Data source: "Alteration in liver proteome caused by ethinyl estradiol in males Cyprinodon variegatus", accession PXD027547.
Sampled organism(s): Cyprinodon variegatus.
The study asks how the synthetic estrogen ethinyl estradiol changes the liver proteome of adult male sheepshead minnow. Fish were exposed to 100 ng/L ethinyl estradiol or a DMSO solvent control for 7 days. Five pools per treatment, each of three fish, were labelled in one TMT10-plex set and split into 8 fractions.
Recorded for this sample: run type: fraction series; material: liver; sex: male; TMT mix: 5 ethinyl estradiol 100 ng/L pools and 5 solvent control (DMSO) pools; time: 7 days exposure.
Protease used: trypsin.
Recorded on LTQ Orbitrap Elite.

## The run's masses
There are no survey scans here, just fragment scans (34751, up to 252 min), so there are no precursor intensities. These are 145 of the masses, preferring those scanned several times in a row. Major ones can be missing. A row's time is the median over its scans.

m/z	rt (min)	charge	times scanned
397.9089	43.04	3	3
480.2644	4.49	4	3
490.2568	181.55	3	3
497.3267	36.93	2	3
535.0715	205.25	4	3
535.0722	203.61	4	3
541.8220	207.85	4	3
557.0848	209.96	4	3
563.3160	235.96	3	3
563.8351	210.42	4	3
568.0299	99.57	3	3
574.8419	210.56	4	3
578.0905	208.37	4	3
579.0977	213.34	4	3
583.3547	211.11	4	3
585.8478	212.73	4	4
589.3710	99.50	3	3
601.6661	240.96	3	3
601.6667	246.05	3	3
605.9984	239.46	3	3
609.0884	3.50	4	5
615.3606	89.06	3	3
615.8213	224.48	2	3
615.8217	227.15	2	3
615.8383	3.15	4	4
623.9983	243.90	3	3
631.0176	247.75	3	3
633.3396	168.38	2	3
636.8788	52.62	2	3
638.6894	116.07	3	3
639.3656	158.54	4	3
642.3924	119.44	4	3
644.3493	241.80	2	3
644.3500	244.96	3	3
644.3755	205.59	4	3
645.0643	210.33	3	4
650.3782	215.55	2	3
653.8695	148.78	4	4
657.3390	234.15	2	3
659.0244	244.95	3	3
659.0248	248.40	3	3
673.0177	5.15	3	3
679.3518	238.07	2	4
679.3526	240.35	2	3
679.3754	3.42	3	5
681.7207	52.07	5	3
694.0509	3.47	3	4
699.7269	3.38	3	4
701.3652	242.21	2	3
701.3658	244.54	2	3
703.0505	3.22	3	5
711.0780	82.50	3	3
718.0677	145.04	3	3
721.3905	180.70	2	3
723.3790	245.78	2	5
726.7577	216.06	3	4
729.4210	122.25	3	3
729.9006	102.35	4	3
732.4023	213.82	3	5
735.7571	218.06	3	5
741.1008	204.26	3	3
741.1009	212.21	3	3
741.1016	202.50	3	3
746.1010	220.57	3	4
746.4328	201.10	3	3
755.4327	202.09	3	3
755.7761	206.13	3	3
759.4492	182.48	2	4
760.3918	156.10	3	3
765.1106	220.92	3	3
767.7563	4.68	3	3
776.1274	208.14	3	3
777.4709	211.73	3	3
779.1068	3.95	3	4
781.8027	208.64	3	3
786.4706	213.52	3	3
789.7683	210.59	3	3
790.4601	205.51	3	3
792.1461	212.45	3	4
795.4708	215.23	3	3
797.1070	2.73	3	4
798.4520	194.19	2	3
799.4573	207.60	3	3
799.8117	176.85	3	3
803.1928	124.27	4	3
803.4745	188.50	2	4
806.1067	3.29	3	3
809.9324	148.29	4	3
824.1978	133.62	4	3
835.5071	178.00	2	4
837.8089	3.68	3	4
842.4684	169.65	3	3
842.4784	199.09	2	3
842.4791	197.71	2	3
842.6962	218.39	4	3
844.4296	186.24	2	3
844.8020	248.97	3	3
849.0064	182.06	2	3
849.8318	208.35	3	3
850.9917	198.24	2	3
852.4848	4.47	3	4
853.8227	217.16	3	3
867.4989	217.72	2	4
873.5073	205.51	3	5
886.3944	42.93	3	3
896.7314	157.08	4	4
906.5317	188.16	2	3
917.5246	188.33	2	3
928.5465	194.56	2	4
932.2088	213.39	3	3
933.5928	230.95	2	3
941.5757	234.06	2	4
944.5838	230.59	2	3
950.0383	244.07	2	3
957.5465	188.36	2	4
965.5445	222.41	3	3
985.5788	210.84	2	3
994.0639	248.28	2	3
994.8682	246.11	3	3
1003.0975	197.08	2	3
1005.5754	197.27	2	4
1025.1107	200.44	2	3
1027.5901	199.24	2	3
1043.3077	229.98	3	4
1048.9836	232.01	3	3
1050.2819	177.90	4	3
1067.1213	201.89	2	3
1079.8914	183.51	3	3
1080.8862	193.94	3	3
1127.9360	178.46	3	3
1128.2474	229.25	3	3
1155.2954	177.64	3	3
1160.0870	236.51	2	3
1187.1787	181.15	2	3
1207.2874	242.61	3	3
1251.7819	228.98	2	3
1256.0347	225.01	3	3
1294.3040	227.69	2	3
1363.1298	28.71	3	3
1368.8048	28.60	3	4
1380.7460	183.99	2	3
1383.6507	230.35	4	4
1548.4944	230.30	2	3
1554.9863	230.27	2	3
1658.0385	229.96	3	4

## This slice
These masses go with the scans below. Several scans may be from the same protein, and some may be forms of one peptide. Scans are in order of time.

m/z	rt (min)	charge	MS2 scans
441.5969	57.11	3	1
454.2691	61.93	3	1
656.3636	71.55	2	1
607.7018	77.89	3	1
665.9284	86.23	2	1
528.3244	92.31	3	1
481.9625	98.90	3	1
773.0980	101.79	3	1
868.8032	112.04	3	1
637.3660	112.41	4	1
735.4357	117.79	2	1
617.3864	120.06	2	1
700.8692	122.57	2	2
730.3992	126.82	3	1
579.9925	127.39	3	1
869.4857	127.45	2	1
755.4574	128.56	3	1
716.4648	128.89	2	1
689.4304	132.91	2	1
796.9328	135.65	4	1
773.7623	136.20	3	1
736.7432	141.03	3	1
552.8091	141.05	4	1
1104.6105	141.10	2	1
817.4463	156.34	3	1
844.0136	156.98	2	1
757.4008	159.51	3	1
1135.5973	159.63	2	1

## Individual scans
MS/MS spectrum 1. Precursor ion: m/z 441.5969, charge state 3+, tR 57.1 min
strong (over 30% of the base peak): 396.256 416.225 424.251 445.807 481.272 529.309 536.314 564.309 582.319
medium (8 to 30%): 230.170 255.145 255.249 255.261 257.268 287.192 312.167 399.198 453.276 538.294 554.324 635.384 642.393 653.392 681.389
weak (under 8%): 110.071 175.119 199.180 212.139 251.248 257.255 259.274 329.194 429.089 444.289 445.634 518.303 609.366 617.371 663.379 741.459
Peak annotations: 175.119 y1; 329.194 y3; 416.225 y4; 529.309 y5; 642.393 y6; 741.459 y7; 287.192 b1; 424.251 b2; 481.272 b3; 582.319 b4; 681.389 b5; 255.145 y2-17; 312.167 y3-17; 399.198 y4-17; 564.309 b4-18; 663.379 b5-18; 396.256 a2; 453.276 a3; 554.324 a4; 653.392 a5; 110.071 H immonium; 230.170 tag ion
Top candidate: (tmt)-GHGTVLLSGPR, firm

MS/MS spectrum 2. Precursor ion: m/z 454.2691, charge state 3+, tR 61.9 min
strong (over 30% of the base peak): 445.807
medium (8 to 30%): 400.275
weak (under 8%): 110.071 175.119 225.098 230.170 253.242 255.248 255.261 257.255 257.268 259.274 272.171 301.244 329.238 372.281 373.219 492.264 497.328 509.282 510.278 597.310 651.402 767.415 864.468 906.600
Peak annotations: 175.119 y1; 272.171 y2; 373.219 y3; 510.278 y4; 597.310 y5; 767.415 y7; 864.468 y8; 329.238 b1; 400.275 b2; 497.328 b3; 651.402 b5; 492.264 y4-18; 301.244 a1; 372.281 a2; 110.071 H immonium; 230.170 tag ion
Top candidate: (tmt)-VAPPGLSHTPR, firm

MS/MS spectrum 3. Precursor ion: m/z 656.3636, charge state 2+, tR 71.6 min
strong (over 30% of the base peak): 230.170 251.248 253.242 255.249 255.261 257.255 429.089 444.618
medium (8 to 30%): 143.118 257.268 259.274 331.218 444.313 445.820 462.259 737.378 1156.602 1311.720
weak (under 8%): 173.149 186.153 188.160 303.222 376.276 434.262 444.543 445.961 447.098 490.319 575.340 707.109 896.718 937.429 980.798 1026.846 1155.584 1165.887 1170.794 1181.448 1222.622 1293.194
Peak annotations: 376.276 y1; 490.319 y2; 737.378 y4; 331.218 b1; 462.259 b2; 575.340 b3; 303.222 a1; 434.262 a2; 1311.720 precursor; 230.170 tag ion
Top candidate: (tmt)-TMISC(cam)NK(tmt), fair

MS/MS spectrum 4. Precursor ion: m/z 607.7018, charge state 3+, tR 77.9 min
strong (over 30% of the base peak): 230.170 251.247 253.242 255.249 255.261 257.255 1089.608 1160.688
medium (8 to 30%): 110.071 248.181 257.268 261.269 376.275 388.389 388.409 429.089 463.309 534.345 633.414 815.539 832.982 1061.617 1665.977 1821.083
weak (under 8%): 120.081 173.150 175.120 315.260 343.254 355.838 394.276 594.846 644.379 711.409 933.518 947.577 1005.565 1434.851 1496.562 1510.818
Peak annotations: 376.275 y1; 463.309 y2; 534.345 y3; 633.414 y4; 343.254 b1; 815.539 b3; 1089.608 b5; 594.846 b6^2; 644.379 b7^2; 315.260 a1; 1061.617 a5; 1821.083 precursor; 230.170 tag ion
Top candidate: (tmt)-IK(tmt)DC(cam)NVVASK(tmt), firm

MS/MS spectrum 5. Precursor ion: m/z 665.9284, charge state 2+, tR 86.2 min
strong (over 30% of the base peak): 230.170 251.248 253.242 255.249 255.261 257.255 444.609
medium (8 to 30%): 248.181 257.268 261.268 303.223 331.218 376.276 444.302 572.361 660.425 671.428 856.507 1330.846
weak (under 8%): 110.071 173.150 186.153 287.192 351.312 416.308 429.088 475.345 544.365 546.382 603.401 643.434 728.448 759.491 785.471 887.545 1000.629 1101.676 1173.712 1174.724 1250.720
Peak annotations: 376.276 y1; 475.345 y2; 546.382 y3; 603.401 y4; 660.425 y5; 759.491 y6; 887.545 y7; 1000.629 y8; 331.218 b1; 444.302 b2; 572.361 b3; 671.428 b4; 728.448 b5; 785.471 b6; 856.507 b7; 303.223 a1; 416.308 a2; 544.365 a3; 643.434 a4; 1330.846 precursor; 230.170 tag ion
Top candidate: (tmt)-TIQVGGAVK(tmt), firm

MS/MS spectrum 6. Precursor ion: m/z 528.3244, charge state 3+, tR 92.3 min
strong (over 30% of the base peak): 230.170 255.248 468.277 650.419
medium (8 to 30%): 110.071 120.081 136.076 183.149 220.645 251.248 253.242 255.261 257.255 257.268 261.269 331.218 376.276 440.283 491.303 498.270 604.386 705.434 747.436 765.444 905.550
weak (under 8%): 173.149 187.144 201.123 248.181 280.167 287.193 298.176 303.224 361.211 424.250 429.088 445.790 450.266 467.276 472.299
Peak annotations: 376.276 y1; 491.303 y2; 604.386 y3; 705.434 y4; 905.550 y6; 331.218 b1; 468.277 b2; 765.444 b5; 450.266 b2-18; 747.436 b5-18; 303.224 a1; 440.283 a2; 201.123 int. IS; 280.167 int. PIS-18; 298.176 int. PIS; 110.071 H immonium; 230.170 tag ion
Top candidate: (tmt)-THPISLTLDK(tmt), firm

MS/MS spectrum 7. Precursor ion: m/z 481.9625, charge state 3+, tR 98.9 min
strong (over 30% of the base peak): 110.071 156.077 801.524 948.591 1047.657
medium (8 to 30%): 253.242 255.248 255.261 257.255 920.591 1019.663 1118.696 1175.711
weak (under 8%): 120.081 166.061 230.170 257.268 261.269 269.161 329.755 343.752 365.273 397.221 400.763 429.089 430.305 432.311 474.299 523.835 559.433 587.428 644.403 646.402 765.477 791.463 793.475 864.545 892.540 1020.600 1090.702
Peak annotations: 156.077 y1; 269.161 y2; 397.221 y4; 587.428 b1; 343.752 b2^2; 801.524 b3; 948.591 b4; 1047.657 b5; 1118.696 b6; 1175.711 b7; 559.433 a1; 920.591 a4; 1019.663 a5; 1090.702 a6; 110.071 H immonium; 120.081 F immonium; 230.170 tag ion
Top candidate: (tmt)-K(tmt)VDFVAGLH, firm

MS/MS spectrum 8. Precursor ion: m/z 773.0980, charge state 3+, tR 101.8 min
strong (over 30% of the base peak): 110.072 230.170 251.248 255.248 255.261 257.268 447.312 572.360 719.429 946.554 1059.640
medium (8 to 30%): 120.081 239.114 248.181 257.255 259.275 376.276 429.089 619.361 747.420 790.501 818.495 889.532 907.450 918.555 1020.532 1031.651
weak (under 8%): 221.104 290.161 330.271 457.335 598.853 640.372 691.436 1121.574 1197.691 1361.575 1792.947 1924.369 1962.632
Peak annotations: 376.276 y1; 447.312 y2; 619.361 y4; 747.420 y6; 907.450 y7; 1020.532 y8; 1121.574 y9; 457.335 b2; 572.360 b3; 719.429 b4; 818.495 b5; 889.532 b6; 946.554 b7; 1059.640 b8; 598.853 b9^2; 640.372 b10-18^2; 330.271 a1; 691.436 a4; 790.501 a5; 918.555 a7; 1031.651 a8; 221.104 int. HT-18; 239.114 int. HT; 110.072 H immonium; 120.081 F immonium; 230.170 tag ion
Top candidate: K(tmt)VDFVAGLHTIC(cam)GAGDAK(tmt), good

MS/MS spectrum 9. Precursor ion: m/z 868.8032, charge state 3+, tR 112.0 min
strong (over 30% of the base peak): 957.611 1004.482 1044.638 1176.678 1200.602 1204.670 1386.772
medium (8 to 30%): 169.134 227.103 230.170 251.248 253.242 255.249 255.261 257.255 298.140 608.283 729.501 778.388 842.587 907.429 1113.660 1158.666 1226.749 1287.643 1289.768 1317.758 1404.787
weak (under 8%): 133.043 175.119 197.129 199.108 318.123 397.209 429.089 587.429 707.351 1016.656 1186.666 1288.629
Peak annotations: 175.119 y1; 608.283 y5; 707.351 y6; 778.388 y7; 907.429 y8; 1004.482 y9; 1200.602 y11; 1287.643 y12; 587.429 b1; 729.501 b3; 842.587 b4; 957.611 b5; 1044.638 b6; 1204.670 b7; 1317.758 b8; 1404.787 b9; 318.123 y2-17; 1186.666 b7-18; 1386.772 b9-18; 1016.656 a6; 1176.678 a7; 1289.768 a8; 169.134 int. PV-28; 197.129 int. PV; 199.108 int. PE-28; 227.103 int. PE; 298.140 int. PEA; 397.209 int. VPEA; 133.043 C(cam) immonium; 230.170 tag ion
Top candidate: (tmt)-K(tmt)AAIDSC(cam)LSPVPEAVSSVC(cam)R, firm

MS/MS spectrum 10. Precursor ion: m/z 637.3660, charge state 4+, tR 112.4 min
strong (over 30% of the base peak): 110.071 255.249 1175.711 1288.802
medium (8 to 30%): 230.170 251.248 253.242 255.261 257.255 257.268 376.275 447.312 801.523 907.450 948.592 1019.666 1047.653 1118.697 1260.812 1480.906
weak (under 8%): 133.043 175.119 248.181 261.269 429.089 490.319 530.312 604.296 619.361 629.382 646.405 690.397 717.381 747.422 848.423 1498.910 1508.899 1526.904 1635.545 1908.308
Compared with scan 8, the neutral mass is about 229.16 Da heavier. The peaks in common include scan 8's y1, y2, y4, y6 and y7. Moved by the same mass: that scan's b3 to 801.523, b4 to 948.592, b5 to 1047.653, b6 to 1118.697, b7 to 1175.711.
Peak annotations: 376.275 y1; 447.312 y2; 619.361 y4; 690.397 y5; 747.422 y6; 907.450 y7; 801.523 b3; 948.592 b4; 1047.653 b5; 1118.697 b6; 1175.711 b7; 1288.802 b8; 1526.904 b10; 1508.899 b10-18; 1019.666 a5; 1260.812 a8; 1498.910 a10; 110.071 H immonium; 133.043 C(cam) immonium; 230.170 tag ion
Top candidate: (tmt)-K(tmt)VDFVAGLHTIC(cam)GAGDAK(tmt), firm

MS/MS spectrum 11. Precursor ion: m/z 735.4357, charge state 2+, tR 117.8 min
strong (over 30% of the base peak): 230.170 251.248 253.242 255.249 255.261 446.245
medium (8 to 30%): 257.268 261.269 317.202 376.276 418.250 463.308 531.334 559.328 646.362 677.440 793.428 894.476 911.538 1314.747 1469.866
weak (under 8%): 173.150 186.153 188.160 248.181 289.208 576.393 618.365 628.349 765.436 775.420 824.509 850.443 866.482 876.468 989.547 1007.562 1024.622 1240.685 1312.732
Peak annotations: 376.276 y1; 463.308 y2; 576.393 y3; 677.440 y4; 824.509 y5; 911.538 y6; 1024.622 y7; 317.202 b1; 446.245 b2; 559.328 b3; 646.362 b4; 793.428 b5; 894.476 b6; 1007.562 b7; 628.349 b4-18; 775.420 b5-18; 876.468 b6-18; 989.547 b7-18; 289.208 a1; 418.250 a2; 531.334 a3; 618.365 a4; 765.436 a5; 866.482 a6; 1469.866 precursor; 230.170 tag ion
Top candidate: (tmt)-SEISFTISK(tmt), firm

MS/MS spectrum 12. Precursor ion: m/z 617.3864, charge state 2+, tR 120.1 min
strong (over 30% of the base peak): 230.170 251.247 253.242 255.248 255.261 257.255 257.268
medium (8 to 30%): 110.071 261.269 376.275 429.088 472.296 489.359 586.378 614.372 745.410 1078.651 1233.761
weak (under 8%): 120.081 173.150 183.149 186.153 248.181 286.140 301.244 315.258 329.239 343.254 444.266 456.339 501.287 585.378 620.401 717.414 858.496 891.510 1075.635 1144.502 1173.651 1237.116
Peak annotations: 376.275 y1; 489.359 y2; 620.401 y3; 329.239 b1; 444.266 b2; 501.287 b3; 614.372 b4; 745.410 b5; 858.496 b6; 301.244 a1; 586.378 a4; 717.414 a5; 1233.761 precursor; 230.170 tag ion
Top candidate: (tmt)-VDGLMLK(tmt), good

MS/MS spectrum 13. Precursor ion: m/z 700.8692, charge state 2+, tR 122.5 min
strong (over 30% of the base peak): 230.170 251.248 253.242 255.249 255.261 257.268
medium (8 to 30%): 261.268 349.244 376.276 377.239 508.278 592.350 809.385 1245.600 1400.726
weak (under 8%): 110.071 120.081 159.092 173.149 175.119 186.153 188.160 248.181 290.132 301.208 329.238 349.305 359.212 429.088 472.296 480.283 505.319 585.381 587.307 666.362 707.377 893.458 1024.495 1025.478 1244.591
Peak annotations: 376.276 y1; 505.319 y2; 592.350 y3; 707.377 y4; 893.458 y5; 1024.495 y6; 377.239 b1; 508.278 b2; 809.385 b4; 349.244 a1; 480.283 a2; 666.362 a3; 1400.726 precursor; 120.081 F immonium; 159.092 W immonium; 230.170 tag ion
Top candidate: (tmt)-FMWDSEK(tmt), firm

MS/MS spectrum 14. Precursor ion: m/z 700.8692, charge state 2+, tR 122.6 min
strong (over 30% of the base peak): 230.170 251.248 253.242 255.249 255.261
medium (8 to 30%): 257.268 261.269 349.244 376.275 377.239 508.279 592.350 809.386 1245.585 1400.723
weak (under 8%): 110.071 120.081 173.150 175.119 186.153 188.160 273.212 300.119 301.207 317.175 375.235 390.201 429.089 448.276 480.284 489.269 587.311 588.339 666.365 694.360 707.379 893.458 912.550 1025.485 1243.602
Same precursor as scan 13 and at about the same time. The peaks in common include scan 13's b1, b2, b4, y1, y3, y4 and y5.
Peak annotations: 376.275 y1; 592.350 y3; 707.379 y4; 893.458 y5; 377.239 b1; 508.279 b2; 694.360 b3; 809.386 b4; 349.244 a1; 480.284 a2; 666.365 a3; 1400.723 precursor; 120.081 F immonium; 230.170 tag ion
Top candidate: (tmt)-FMWDSEK(tmt), firm
Further peaks fit a co-eluting peptide: (tmt)-C(cam)VVILPDSIR, charge 2, m/z 700.91; its peaks: 175.119 y1; 375.235 y3; 489.269 b2; 587.311 y5; 588.339 b3; 912.550 y8

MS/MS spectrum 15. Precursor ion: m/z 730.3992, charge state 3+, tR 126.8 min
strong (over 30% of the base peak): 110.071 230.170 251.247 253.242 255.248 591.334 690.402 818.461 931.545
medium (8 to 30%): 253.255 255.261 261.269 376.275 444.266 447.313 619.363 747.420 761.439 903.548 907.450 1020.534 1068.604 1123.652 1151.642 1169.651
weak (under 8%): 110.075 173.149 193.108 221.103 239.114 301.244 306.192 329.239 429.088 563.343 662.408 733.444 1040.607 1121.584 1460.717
Relative to scan 8, the neutral mass is about 128.10 Da lighter. Recurring here: that scan's y1, y2, y4, y6, y7, y8 and y9. Moved by the same mass: scan 8's b2 to 329.239 (b1 here), b3 to 444.266 (b2 here), b4 to 591.334 (b3 here), b5 to 690.402 (b4 here), b6 to 761.439 (b5 here).
Peak annotations: 376.275 y1; 447.313 y2; 619.363 y4; 747.420 y6; 907.450 y7; 1020.534 y8; 1121.584 y9; 329.239 b1; 444.266 b2; 591.334 b3; 690.402 b4; 761.439 b5; 818.461 b6; 931.545 b7; 1068.604 b8; 1169.651 b9; 1151.642 b9-18; 301.244 a1; 563.343 a3; 662.408 a4; 733.444 a5; 903.548 a7; 1040.607 a8; 221.103 int. HT-18; 239.114 int. HT; 110.071 H immonium; 230.170 tag ion
Top candidate: (tmt)-VDFVAGLHTIC(cam)GAGDAK(tmt), firm

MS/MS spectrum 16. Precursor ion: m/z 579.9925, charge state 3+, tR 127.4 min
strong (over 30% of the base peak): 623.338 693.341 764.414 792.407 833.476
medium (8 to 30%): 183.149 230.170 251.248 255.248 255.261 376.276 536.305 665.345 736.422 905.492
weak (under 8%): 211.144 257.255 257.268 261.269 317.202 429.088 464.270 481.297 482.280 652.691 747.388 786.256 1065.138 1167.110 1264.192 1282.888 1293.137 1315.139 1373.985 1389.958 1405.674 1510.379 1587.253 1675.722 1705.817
Peak annotations: 376.276 y1; 536.305 y2; 623.338 y3; 736.422 y4; 833.476 y5; 317.202 b1; 464.270 b2; 693.341 b4; 792.407 b5; 905.492 b6; 665.345 a4; 764.414 a5; 183.149 int. IP-28; 211.144 int. IP; 230.170 tag ion
Top candidate: (tmt)-SFDNVIPISC(cam)K(tmt), firm

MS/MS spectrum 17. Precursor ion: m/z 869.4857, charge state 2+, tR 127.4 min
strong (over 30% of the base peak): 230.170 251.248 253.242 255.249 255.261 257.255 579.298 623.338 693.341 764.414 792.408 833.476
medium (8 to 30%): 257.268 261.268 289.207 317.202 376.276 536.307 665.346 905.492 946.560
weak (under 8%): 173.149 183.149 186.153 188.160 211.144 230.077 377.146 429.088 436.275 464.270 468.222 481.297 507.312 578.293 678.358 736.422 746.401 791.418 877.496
Same neutral mass as scan 16, at another charge and at about the same time. Recurring here: that scan's b4, b5, b6, y1, y2, y3, y4 and y5.
Peak annotations: 376.276 y1; 536.307 y2; 623.338 y3; 736.422 y4; 833.476 y5; 946.560 y6; 317.202 b1; 464.270 b2; 579.298 b3; 693.341 b4; 792.408 b5; 905.492 b6; 289.207 a1; 436.275 a2; 665.346 a4; 764.414 a5; 877.496 a6; 183.149 int. IP-28; 211.144 int. IP; 230.077 int. DN; 377.146 int. FDN; 230.170 tag ion
Top candidate: (tmt)-SFDNVIPISC(cam)K(tmt), firm

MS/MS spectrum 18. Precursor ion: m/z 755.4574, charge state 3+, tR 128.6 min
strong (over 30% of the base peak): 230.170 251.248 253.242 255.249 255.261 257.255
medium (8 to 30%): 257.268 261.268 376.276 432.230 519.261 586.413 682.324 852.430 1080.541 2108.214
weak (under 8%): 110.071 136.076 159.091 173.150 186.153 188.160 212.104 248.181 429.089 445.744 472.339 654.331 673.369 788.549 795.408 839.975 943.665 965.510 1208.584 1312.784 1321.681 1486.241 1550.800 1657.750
Peak annotations: 376.276 y1; 586.413 y3; 943.665 y4; 472.339 y4^2; 432.230 b2; 519.261 b3; 682.324 b4; 795.408 b5; 852.430 b6; 965.510 b7; 1080.541 b8; 1321.681 b10; 839.975 b11^2; 654.331 a4; 136.076 Y immonium; 230.170 tag ion
Top candidate: (tmt)-SDSYLGLDQIK(tmt)PLK(tmt), firm

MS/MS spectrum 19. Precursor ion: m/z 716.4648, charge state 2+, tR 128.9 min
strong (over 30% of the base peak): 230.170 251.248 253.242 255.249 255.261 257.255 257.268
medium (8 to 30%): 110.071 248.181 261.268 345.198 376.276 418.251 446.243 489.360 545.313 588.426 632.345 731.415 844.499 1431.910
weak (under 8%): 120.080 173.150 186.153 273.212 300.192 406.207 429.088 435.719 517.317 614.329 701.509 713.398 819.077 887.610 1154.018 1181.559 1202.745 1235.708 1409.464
Peak annotations: 376.276 y1; 489.360 y2; 588.426 y3; 701.509 y4; 887.610 y6; 345.198 b1; 446.243 b2; 545.313 b3; 632.345 b4; 731.415 b5; 844.499 b6; 614.329 b4-18; 713.398 b5-18; 418.251 a2; 517.317 a3; 1431.910 precursor; 300.192 int. SVL; 230.170 tag ion
Top candidate: (tmt)-DTVSVLVLK(tmt), firm

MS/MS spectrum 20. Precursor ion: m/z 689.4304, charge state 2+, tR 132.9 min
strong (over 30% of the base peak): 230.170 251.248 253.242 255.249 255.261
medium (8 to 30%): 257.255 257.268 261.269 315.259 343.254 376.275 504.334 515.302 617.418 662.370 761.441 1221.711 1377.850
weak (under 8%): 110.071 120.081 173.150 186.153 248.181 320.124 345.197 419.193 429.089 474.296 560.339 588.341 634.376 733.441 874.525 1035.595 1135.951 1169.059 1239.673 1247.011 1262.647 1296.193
Peak annotations: 376.275 y1; 504.334 y2; 617.418 y3; 1035.595 y7; 343.254 b1; 515.302 b3; 662.370 b4; 761.441 b5; 874.525 b6; 315.259 a1; 634.376 a4; 733.441 a5; 1377.850 precursor; 120.081 F immonium; 230.170 tag ion
Top candidate: (tmt)-IGDFVLQK(tmt), good

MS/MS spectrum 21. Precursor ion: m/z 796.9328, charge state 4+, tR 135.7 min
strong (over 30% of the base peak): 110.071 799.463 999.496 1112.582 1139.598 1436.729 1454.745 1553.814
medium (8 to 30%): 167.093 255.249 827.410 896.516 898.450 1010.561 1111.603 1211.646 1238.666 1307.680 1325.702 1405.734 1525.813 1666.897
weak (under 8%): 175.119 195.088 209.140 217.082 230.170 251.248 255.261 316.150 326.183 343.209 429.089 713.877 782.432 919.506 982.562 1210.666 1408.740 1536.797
Peak annotations: 175.119 y1; 343.209 y3; 827.410 y8; 898.450 y9; 999.496 y10; 1112.582 y11; 1211.646 y12; 1405.734 y14; 799.463 b5; 896.516 b6; 1010.561 b7; 1139.598 b8; 1238.666 b9; 1325.702 b10; 1454.745 b11; 1553.814 b12; 1666.897 b13; 326.183 y3-17; 782.432 b5-17; 1307.680 b10-18; 1436.729 b11-18; 1536.797 b12-17; 982.562 a7; 1111.603 a8; 1525.813 a12; 167.093 int. GH-28; 195.088 int. GH; 217.082 int. SE; 316.150 int. EVS; 110.071 H immonium; 230.170 tag ion
Top candidate: (tmt)-RAEVNPNEVSEVIIGHVLTAGQGQNPAR, fair

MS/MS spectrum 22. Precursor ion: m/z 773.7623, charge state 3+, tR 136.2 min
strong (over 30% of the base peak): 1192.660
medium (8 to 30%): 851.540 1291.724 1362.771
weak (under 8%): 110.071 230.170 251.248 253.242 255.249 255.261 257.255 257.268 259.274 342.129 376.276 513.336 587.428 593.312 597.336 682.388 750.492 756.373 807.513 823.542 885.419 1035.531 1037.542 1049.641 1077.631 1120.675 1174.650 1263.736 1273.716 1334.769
Peak annotations: 376.276 y1; 513.336 y2; 593.312 b3; 756.373 b4; 885.419 b5; 110.071 H immonium; 230.170 tag ion
Top candidate: (tmt)-TFDYEPIAAASLAQVHK(tmt), good

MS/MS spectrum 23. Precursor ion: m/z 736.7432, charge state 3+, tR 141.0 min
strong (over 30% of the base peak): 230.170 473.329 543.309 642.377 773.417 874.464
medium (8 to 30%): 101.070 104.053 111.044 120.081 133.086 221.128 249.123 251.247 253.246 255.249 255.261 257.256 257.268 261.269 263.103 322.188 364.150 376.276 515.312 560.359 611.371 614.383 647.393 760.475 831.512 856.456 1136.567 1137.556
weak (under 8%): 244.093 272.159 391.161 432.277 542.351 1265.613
Peak annotations: 376.276 y1; 473.329 y2; 560.359 y3; 647.393 y4; 760.475 y5; 831.512 y6; 543.309 b4; 642.377 b5; 773.417 b6; 874.464 b7; 1136.567 b9; 542.351 y3-18; 856.456 b7-18; 515.312 a4; 614.383 a5; 221.128 int. TF-28; 244.093 int. DQ; 249.123 int. TF; 263.103 int. FD; 272.159 int. ALS; 364.150 int. TFD; 391.161 int. FDQ; 101.070 Q immonium; 104.053 M immonium; 120.081 F immonium; 230.170 tag ion
Top candidate: (tmt)-AGGQVMTFDQLALSSPK(tmt), firm

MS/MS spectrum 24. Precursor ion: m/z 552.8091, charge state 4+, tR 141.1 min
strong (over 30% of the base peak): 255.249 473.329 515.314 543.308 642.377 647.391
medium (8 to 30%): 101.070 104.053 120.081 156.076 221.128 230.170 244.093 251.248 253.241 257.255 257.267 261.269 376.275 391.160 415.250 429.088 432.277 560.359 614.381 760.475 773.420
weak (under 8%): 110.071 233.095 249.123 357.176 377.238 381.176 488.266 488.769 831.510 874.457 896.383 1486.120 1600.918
Same neutral mass as scan 23, at another charge and at about the same time. The peaks in common include that scan's b6, b7, y1, y2, y3, y4, y5 and y6.
Peak annotations: 376.275 y1; 473.329 y2; 560.359 y3; 647.391 y4; 760.475 y5; 831.510 y6; 415.250 b3; 543.308 b4; 642.377 b5; 773.420 b6; 874.457 b7; 515.314 a4; 614.381 a5; 221.128 int. TF-28; 233.095 int. MT; 244.093 int. DQ; 249.123 int. TF; 357.176 int. DQL; 391.160 int. FDQ; 101.070 Q immonium; 104.053 M immonium; 120.081 F immonium; 230.170 tag ion
Top candidate: (tmt)-AGGQVMTFDQLALSSPK(tmt), firm

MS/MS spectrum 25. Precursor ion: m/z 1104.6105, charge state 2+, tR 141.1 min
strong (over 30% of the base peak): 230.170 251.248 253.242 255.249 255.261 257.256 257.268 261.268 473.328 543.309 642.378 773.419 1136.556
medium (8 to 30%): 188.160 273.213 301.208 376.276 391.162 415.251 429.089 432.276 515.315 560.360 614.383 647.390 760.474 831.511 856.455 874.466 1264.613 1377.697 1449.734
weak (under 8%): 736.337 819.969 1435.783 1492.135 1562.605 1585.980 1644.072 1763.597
Same neutral mass as scan 24, in a different charge state and at about the same time. The peaks in common include scan 24's b6, b7, y1, y2, y3, y4, y5 and y6.
Peak annotations: 376.276 y1; 473.328 y2; 560.360 y3; 647.390 y4; 760.474 y5; 831.511 y6; 1435.783 y11; 301.208 b1; 415.251 b3; 543.309 b4; 642.378 b5; 773.419 b6; 874.466 b7; 1136.556 b9; 1264.613 b10; 1377.697 b11; 856.455 b7-18; 273.213 a1; 515.315 a4; 614.383 a5; 391.162 int. FDQ; 230.170 tag ion
Top candidate: (tmt)-AGGQVMTFDQLALSSPK(tmt), firm

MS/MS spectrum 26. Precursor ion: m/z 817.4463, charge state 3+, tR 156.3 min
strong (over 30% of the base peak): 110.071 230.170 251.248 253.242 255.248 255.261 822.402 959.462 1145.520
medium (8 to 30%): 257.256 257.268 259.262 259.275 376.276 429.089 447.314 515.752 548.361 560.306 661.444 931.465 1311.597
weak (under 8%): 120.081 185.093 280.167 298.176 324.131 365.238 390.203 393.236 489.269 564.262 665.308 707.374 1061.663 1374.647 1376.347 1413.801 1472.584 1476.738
Peak annotations: 376.276 y1; 447.314 y2; 548.361 y3; 661.444 y4; 390.203 b1; 489.269 b2; 560.306 b3; 707.374 b4; 822.402 b5; 959.462 b6; 515.752 b7^2; 1145.520 b8; 665.308 b10^2; 564.262 b8-18^2; 1311.597 b10-18; 931.465 a6; 185.093 int. PS; 280.167 int. PSI-18; 298.176 int. PSI; 324.131 int. DHA; 110.071 H immonium; 120.081 F immonium; 230.170 tag ion
Top candidate: (tmt)-C(cam)VAFDHADPSIFTVLTAK(tmt), firm

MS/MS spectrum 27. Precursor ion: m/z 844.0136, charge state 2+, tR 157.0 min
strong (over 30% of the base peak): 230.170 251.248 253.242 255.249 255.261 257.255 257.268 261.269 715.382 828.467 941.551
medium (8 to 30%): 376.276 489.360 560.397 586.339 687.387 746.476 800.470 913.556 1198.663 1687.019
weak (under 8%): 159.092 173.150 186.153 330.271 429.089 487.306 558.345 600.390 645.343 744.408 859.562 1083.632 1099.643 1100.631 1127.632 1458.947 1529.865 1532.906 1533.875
Peak annotations: 376.276 y1; 489.360 y2; 560.397 y3; 746.476 y4; 859.562 y5; 1458.947 y8; 586.339 b3; 715.382 b4; 828.467 b5; 941.551 b6; 1127.632 b7; 1198.663 b8; 558.345 a3; 687.387 a4; 800.470 a5; 913.556 a6; 1687.019 precursor; 600.390 int. K(tmt)EL; 159.092 W immonium; 230.170 tag ion
Top candidate: (ac)-ADK(tmt)ELIWALK(tmt), firm

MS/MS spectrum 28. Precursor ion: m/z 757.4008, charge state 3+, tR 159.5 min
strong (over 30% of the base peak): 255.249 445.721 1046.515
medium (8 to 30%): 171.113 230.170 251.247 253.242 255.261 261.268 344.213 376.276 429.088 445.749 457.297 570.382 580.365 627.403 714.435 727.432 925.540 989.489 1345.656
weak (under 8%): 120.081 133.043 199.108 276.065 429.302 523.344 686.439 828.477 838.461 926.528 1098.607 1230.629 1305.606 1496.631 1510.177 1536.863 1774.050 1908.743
Peak annotations: 376.276 y1; 523.344 y2; 580.365 y3; 727.432 y4; 828.477 y5; 925.540 y6; 344.213 b1; 457.297 b2; 570.382 b3; 627.403 b4; 714.435 b5; 989.489 b7; 1046.515 b8; 1230.629 b10; 1345.656 b11; 429.302 a2; 686.439 a5; 171.113 int. LG; 199.108 int. PT; 276.065 int. C(cam)D; 120.081 F immonium; 133.043 C(cam) immonium; 230.170 tag ion
Top candidate: (tmt)-NLLGSC(cam)DGIADPTFGFK(tmt), firm

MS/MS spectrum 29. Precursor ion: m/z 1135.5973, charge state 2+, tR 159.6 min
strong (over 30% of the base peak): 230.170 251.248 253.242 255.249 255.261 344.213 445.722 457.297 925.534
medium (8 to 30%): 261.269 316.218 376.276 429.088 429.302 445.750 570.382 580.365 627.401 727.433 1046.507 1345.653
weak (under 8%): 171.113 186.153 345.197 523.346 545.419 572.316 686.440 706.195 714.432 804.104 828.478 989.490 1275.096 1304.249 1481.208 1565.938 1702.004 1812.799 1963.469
The same neutral mass as scan 28, at another charge and at about the same time. The peaks in common include that scan's b8, b11, y1, y2, y3, y4, y5 and y6.
Peak annotations: 376.276 y1; 523.346 y2; 580.365 y3; 727.433 y4; 828.478 y5; 925.534 y6; 344.213 b1; 457.297 b2; 570.382 b3; 627.401 b4; 714.432 b5; 989.490 b7; 1046.507 b8; 1345.653 b11; 316.218 a1; 429.302 a2; 686.440 a5; 230.170 tag ion
Top candidate: (tmt)-NLLGSC(cam)DGIADPTFGFK(tmt), firm

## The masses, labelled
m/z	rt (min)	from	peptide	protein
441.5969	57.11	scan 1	(tmt)-GHGTVLLSGPR	Ribosomal protein L18 (A0A3Q2CMU1)
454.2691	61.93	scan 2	(tmt)-VAPPGLSHTPR	Sodium/potassium-transporting ATPase subunit beta (A0A3Q2DP49)
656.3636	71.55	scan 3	(tmt)-TMISC(cam)NK(tmt) (uncertain)	Bridge-like lipid transfer protein family member 3B (A0A3Q2CWD6), if the peptide is right
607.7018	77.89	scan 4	(tmt)-IK(tmt)DC(cam)NVVASK(tmt)	Bridge-like lipid transfer protein family member 3B (A0A3Q2CWD6)
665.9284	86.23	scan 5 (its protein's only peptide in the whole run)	(tmt)-TIQVGGAVK(tmt)	BOP1 (rests on one peptide)
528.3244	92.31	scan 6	(tmt)-THPISLTLDK(tmt)	Bridge-like lipid transfer protein family member 3B (A0A3Q2CWD6)
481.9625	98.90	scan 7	(tmt)-K(tmt)VDFVAGLH	Homogentisate 1,2-dioxygenase (A0A3Q2CKA6)
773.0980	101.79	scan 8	K(tmt)VDFVAGLHTIC(cam)GAGDAK(tmt)	Homogentisate 1,2-dioxygenase (A0A3Q2CKA6)
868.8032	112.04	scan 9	(tmt)-K(tmt)AAIDSC(cam)LSPVPEAVSSVC(cam)R	Bridge-like lipid transfer protein family member 3B (A0A3Q2CWD6)
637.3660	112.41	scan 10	(tmt)-K(tmt)VDFVAGLHTIC(cam)GAGDAK(tmt)	Homogentisate 1,2-dioxygenase (A0A3Q2CKA6)
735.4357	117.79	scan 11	(tmt)-SEISFTISK(tmt)	Sodium/potassium-transporting ATPase subunit beta (A0A3Q2DP49)
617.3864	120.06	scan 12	(tmt)-VDGLMLK(tmt)	Bridge-like lipid transfer protein family member 3B (A0A3Q2CWD6)
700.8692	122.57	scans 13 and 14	(tmt)-FMWDSEK(tmt)	Sodium/potassium-transporting ATPase subunit beta (A0A3Q2DP49)
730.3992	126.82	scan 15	(tmt)-VDFVAGLHTIC(cam)GAGDAK(tmt)	Homogentisate 1,2-dioxygenase (A0A3Q2CKA6)
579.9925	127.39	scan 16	(tmt)-SFDNVIPISC(cam)K(tmt)	Sodium/potassium-transporting ATPase subunit beta (A0A3Q2DP49)
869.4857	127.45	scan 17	(tmt)-SFDNVIPISC(cam)K(tmt)	Sodium/potassium-transporting ATPase subunit beta (A0A3Q2DP49)
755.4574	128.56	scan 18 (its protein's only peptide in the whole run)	(tmt)-SDSYLGLDQIK(tmt)PLK(tmt)	SEC63 homolog, protein translocation regulator (A0A3Q2DEI2) (rests on one peptide)
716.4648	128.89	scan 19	(tmt)-DTVSVLVLK(tmt)	Bridge-like lipid transfer protein family member 3B (A0A3Q2CWD6)
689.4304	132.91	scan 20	(tmt)-IGDFVLQK(tmt)	-
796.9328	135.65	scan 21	(tmt)-RAEVNPNEVSEVIIGHVLTAGQGQNPAR (uncertain)	-
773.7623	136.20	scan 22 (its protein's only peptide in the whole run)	(tmt)-TFDYEPIAAASLAQVHK(tmt)	AarF domain containing kinase 5 (A0A3Q2E5G7) (rests on one peptide)
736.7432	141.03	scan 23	(tmt)-AGGQVMTFDQLALSSPK(tmt)	Ribosomal protein L18 (A0A3Q2CMU1)
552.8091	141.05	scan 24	(tmt)-AGGQVMTFDQLALSSPK(tmt)	Ribosomal protein L18 (A0A3Q2CMU1)
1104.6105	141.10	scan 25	(tmt)-AGGQVMTFDQLALSSPK(tmt)	Ribosomal protein L18 (A0A3Q2CMU1)
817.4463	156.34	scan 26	(tmt)-C(cam)VAFDHADPSIFTVLTAK(tmt)	Homogentisate 1,2-dioxygenase (A0A3Q2CKA6)
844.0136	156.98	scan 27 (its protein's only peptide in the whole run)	(ac)-ADK(tmt)ELIWALK(tmt)	Uncharacterized protein (A0A3Q2DL12) (rests on one peptide)
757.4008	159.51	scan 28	(tmt)-NLLGSC(cam)DGIADPTFGFK(tmt)	Sodium/potassium-transporting ATPase subunit beta (A0A3Q2DP49)
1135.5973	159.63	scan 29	(tmt)-NLLGSC(cam)DGIADPTFGFK(tmt)	Sodium/potassium-transporting ATPase subunit beta (A0A3Q2DP49)

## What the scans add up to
- Scans 1, 23, 24 and 25: 2 peptides of Ribosomal protein L18 (A0A3Q2CMU1). These scans cover residues 117-144 of its 189 residues.
- Scans 2, 11, 13, 14, 16, 17, 28 and 29: 5 peptides of Sodium/potassium-transporting ATPase subunit beta (A0A3Q2DP49). These scans cover residues 14-20, 71-81, 85-93, 154-170 and 204-214 of its 301 residues.
- Scans 4, 6, 9, 12 and 19: 5 peptides of Bridge-like lipid transfer protein family member 3B (A0A3Q2CWD6). These scans cover residues 77-86, 224-233, 565-571, 1153-1161 and 1338-1357 of its 1420 residues. Scan 3 may belong here too.
- Scans 7, 8, 10, 15 and 26: 4 peptides of Homogentisate 1,2-dioxygenase (A0A3Q2CKA6). These scans cover residues 109-126 and 287-304 of its 443 residues.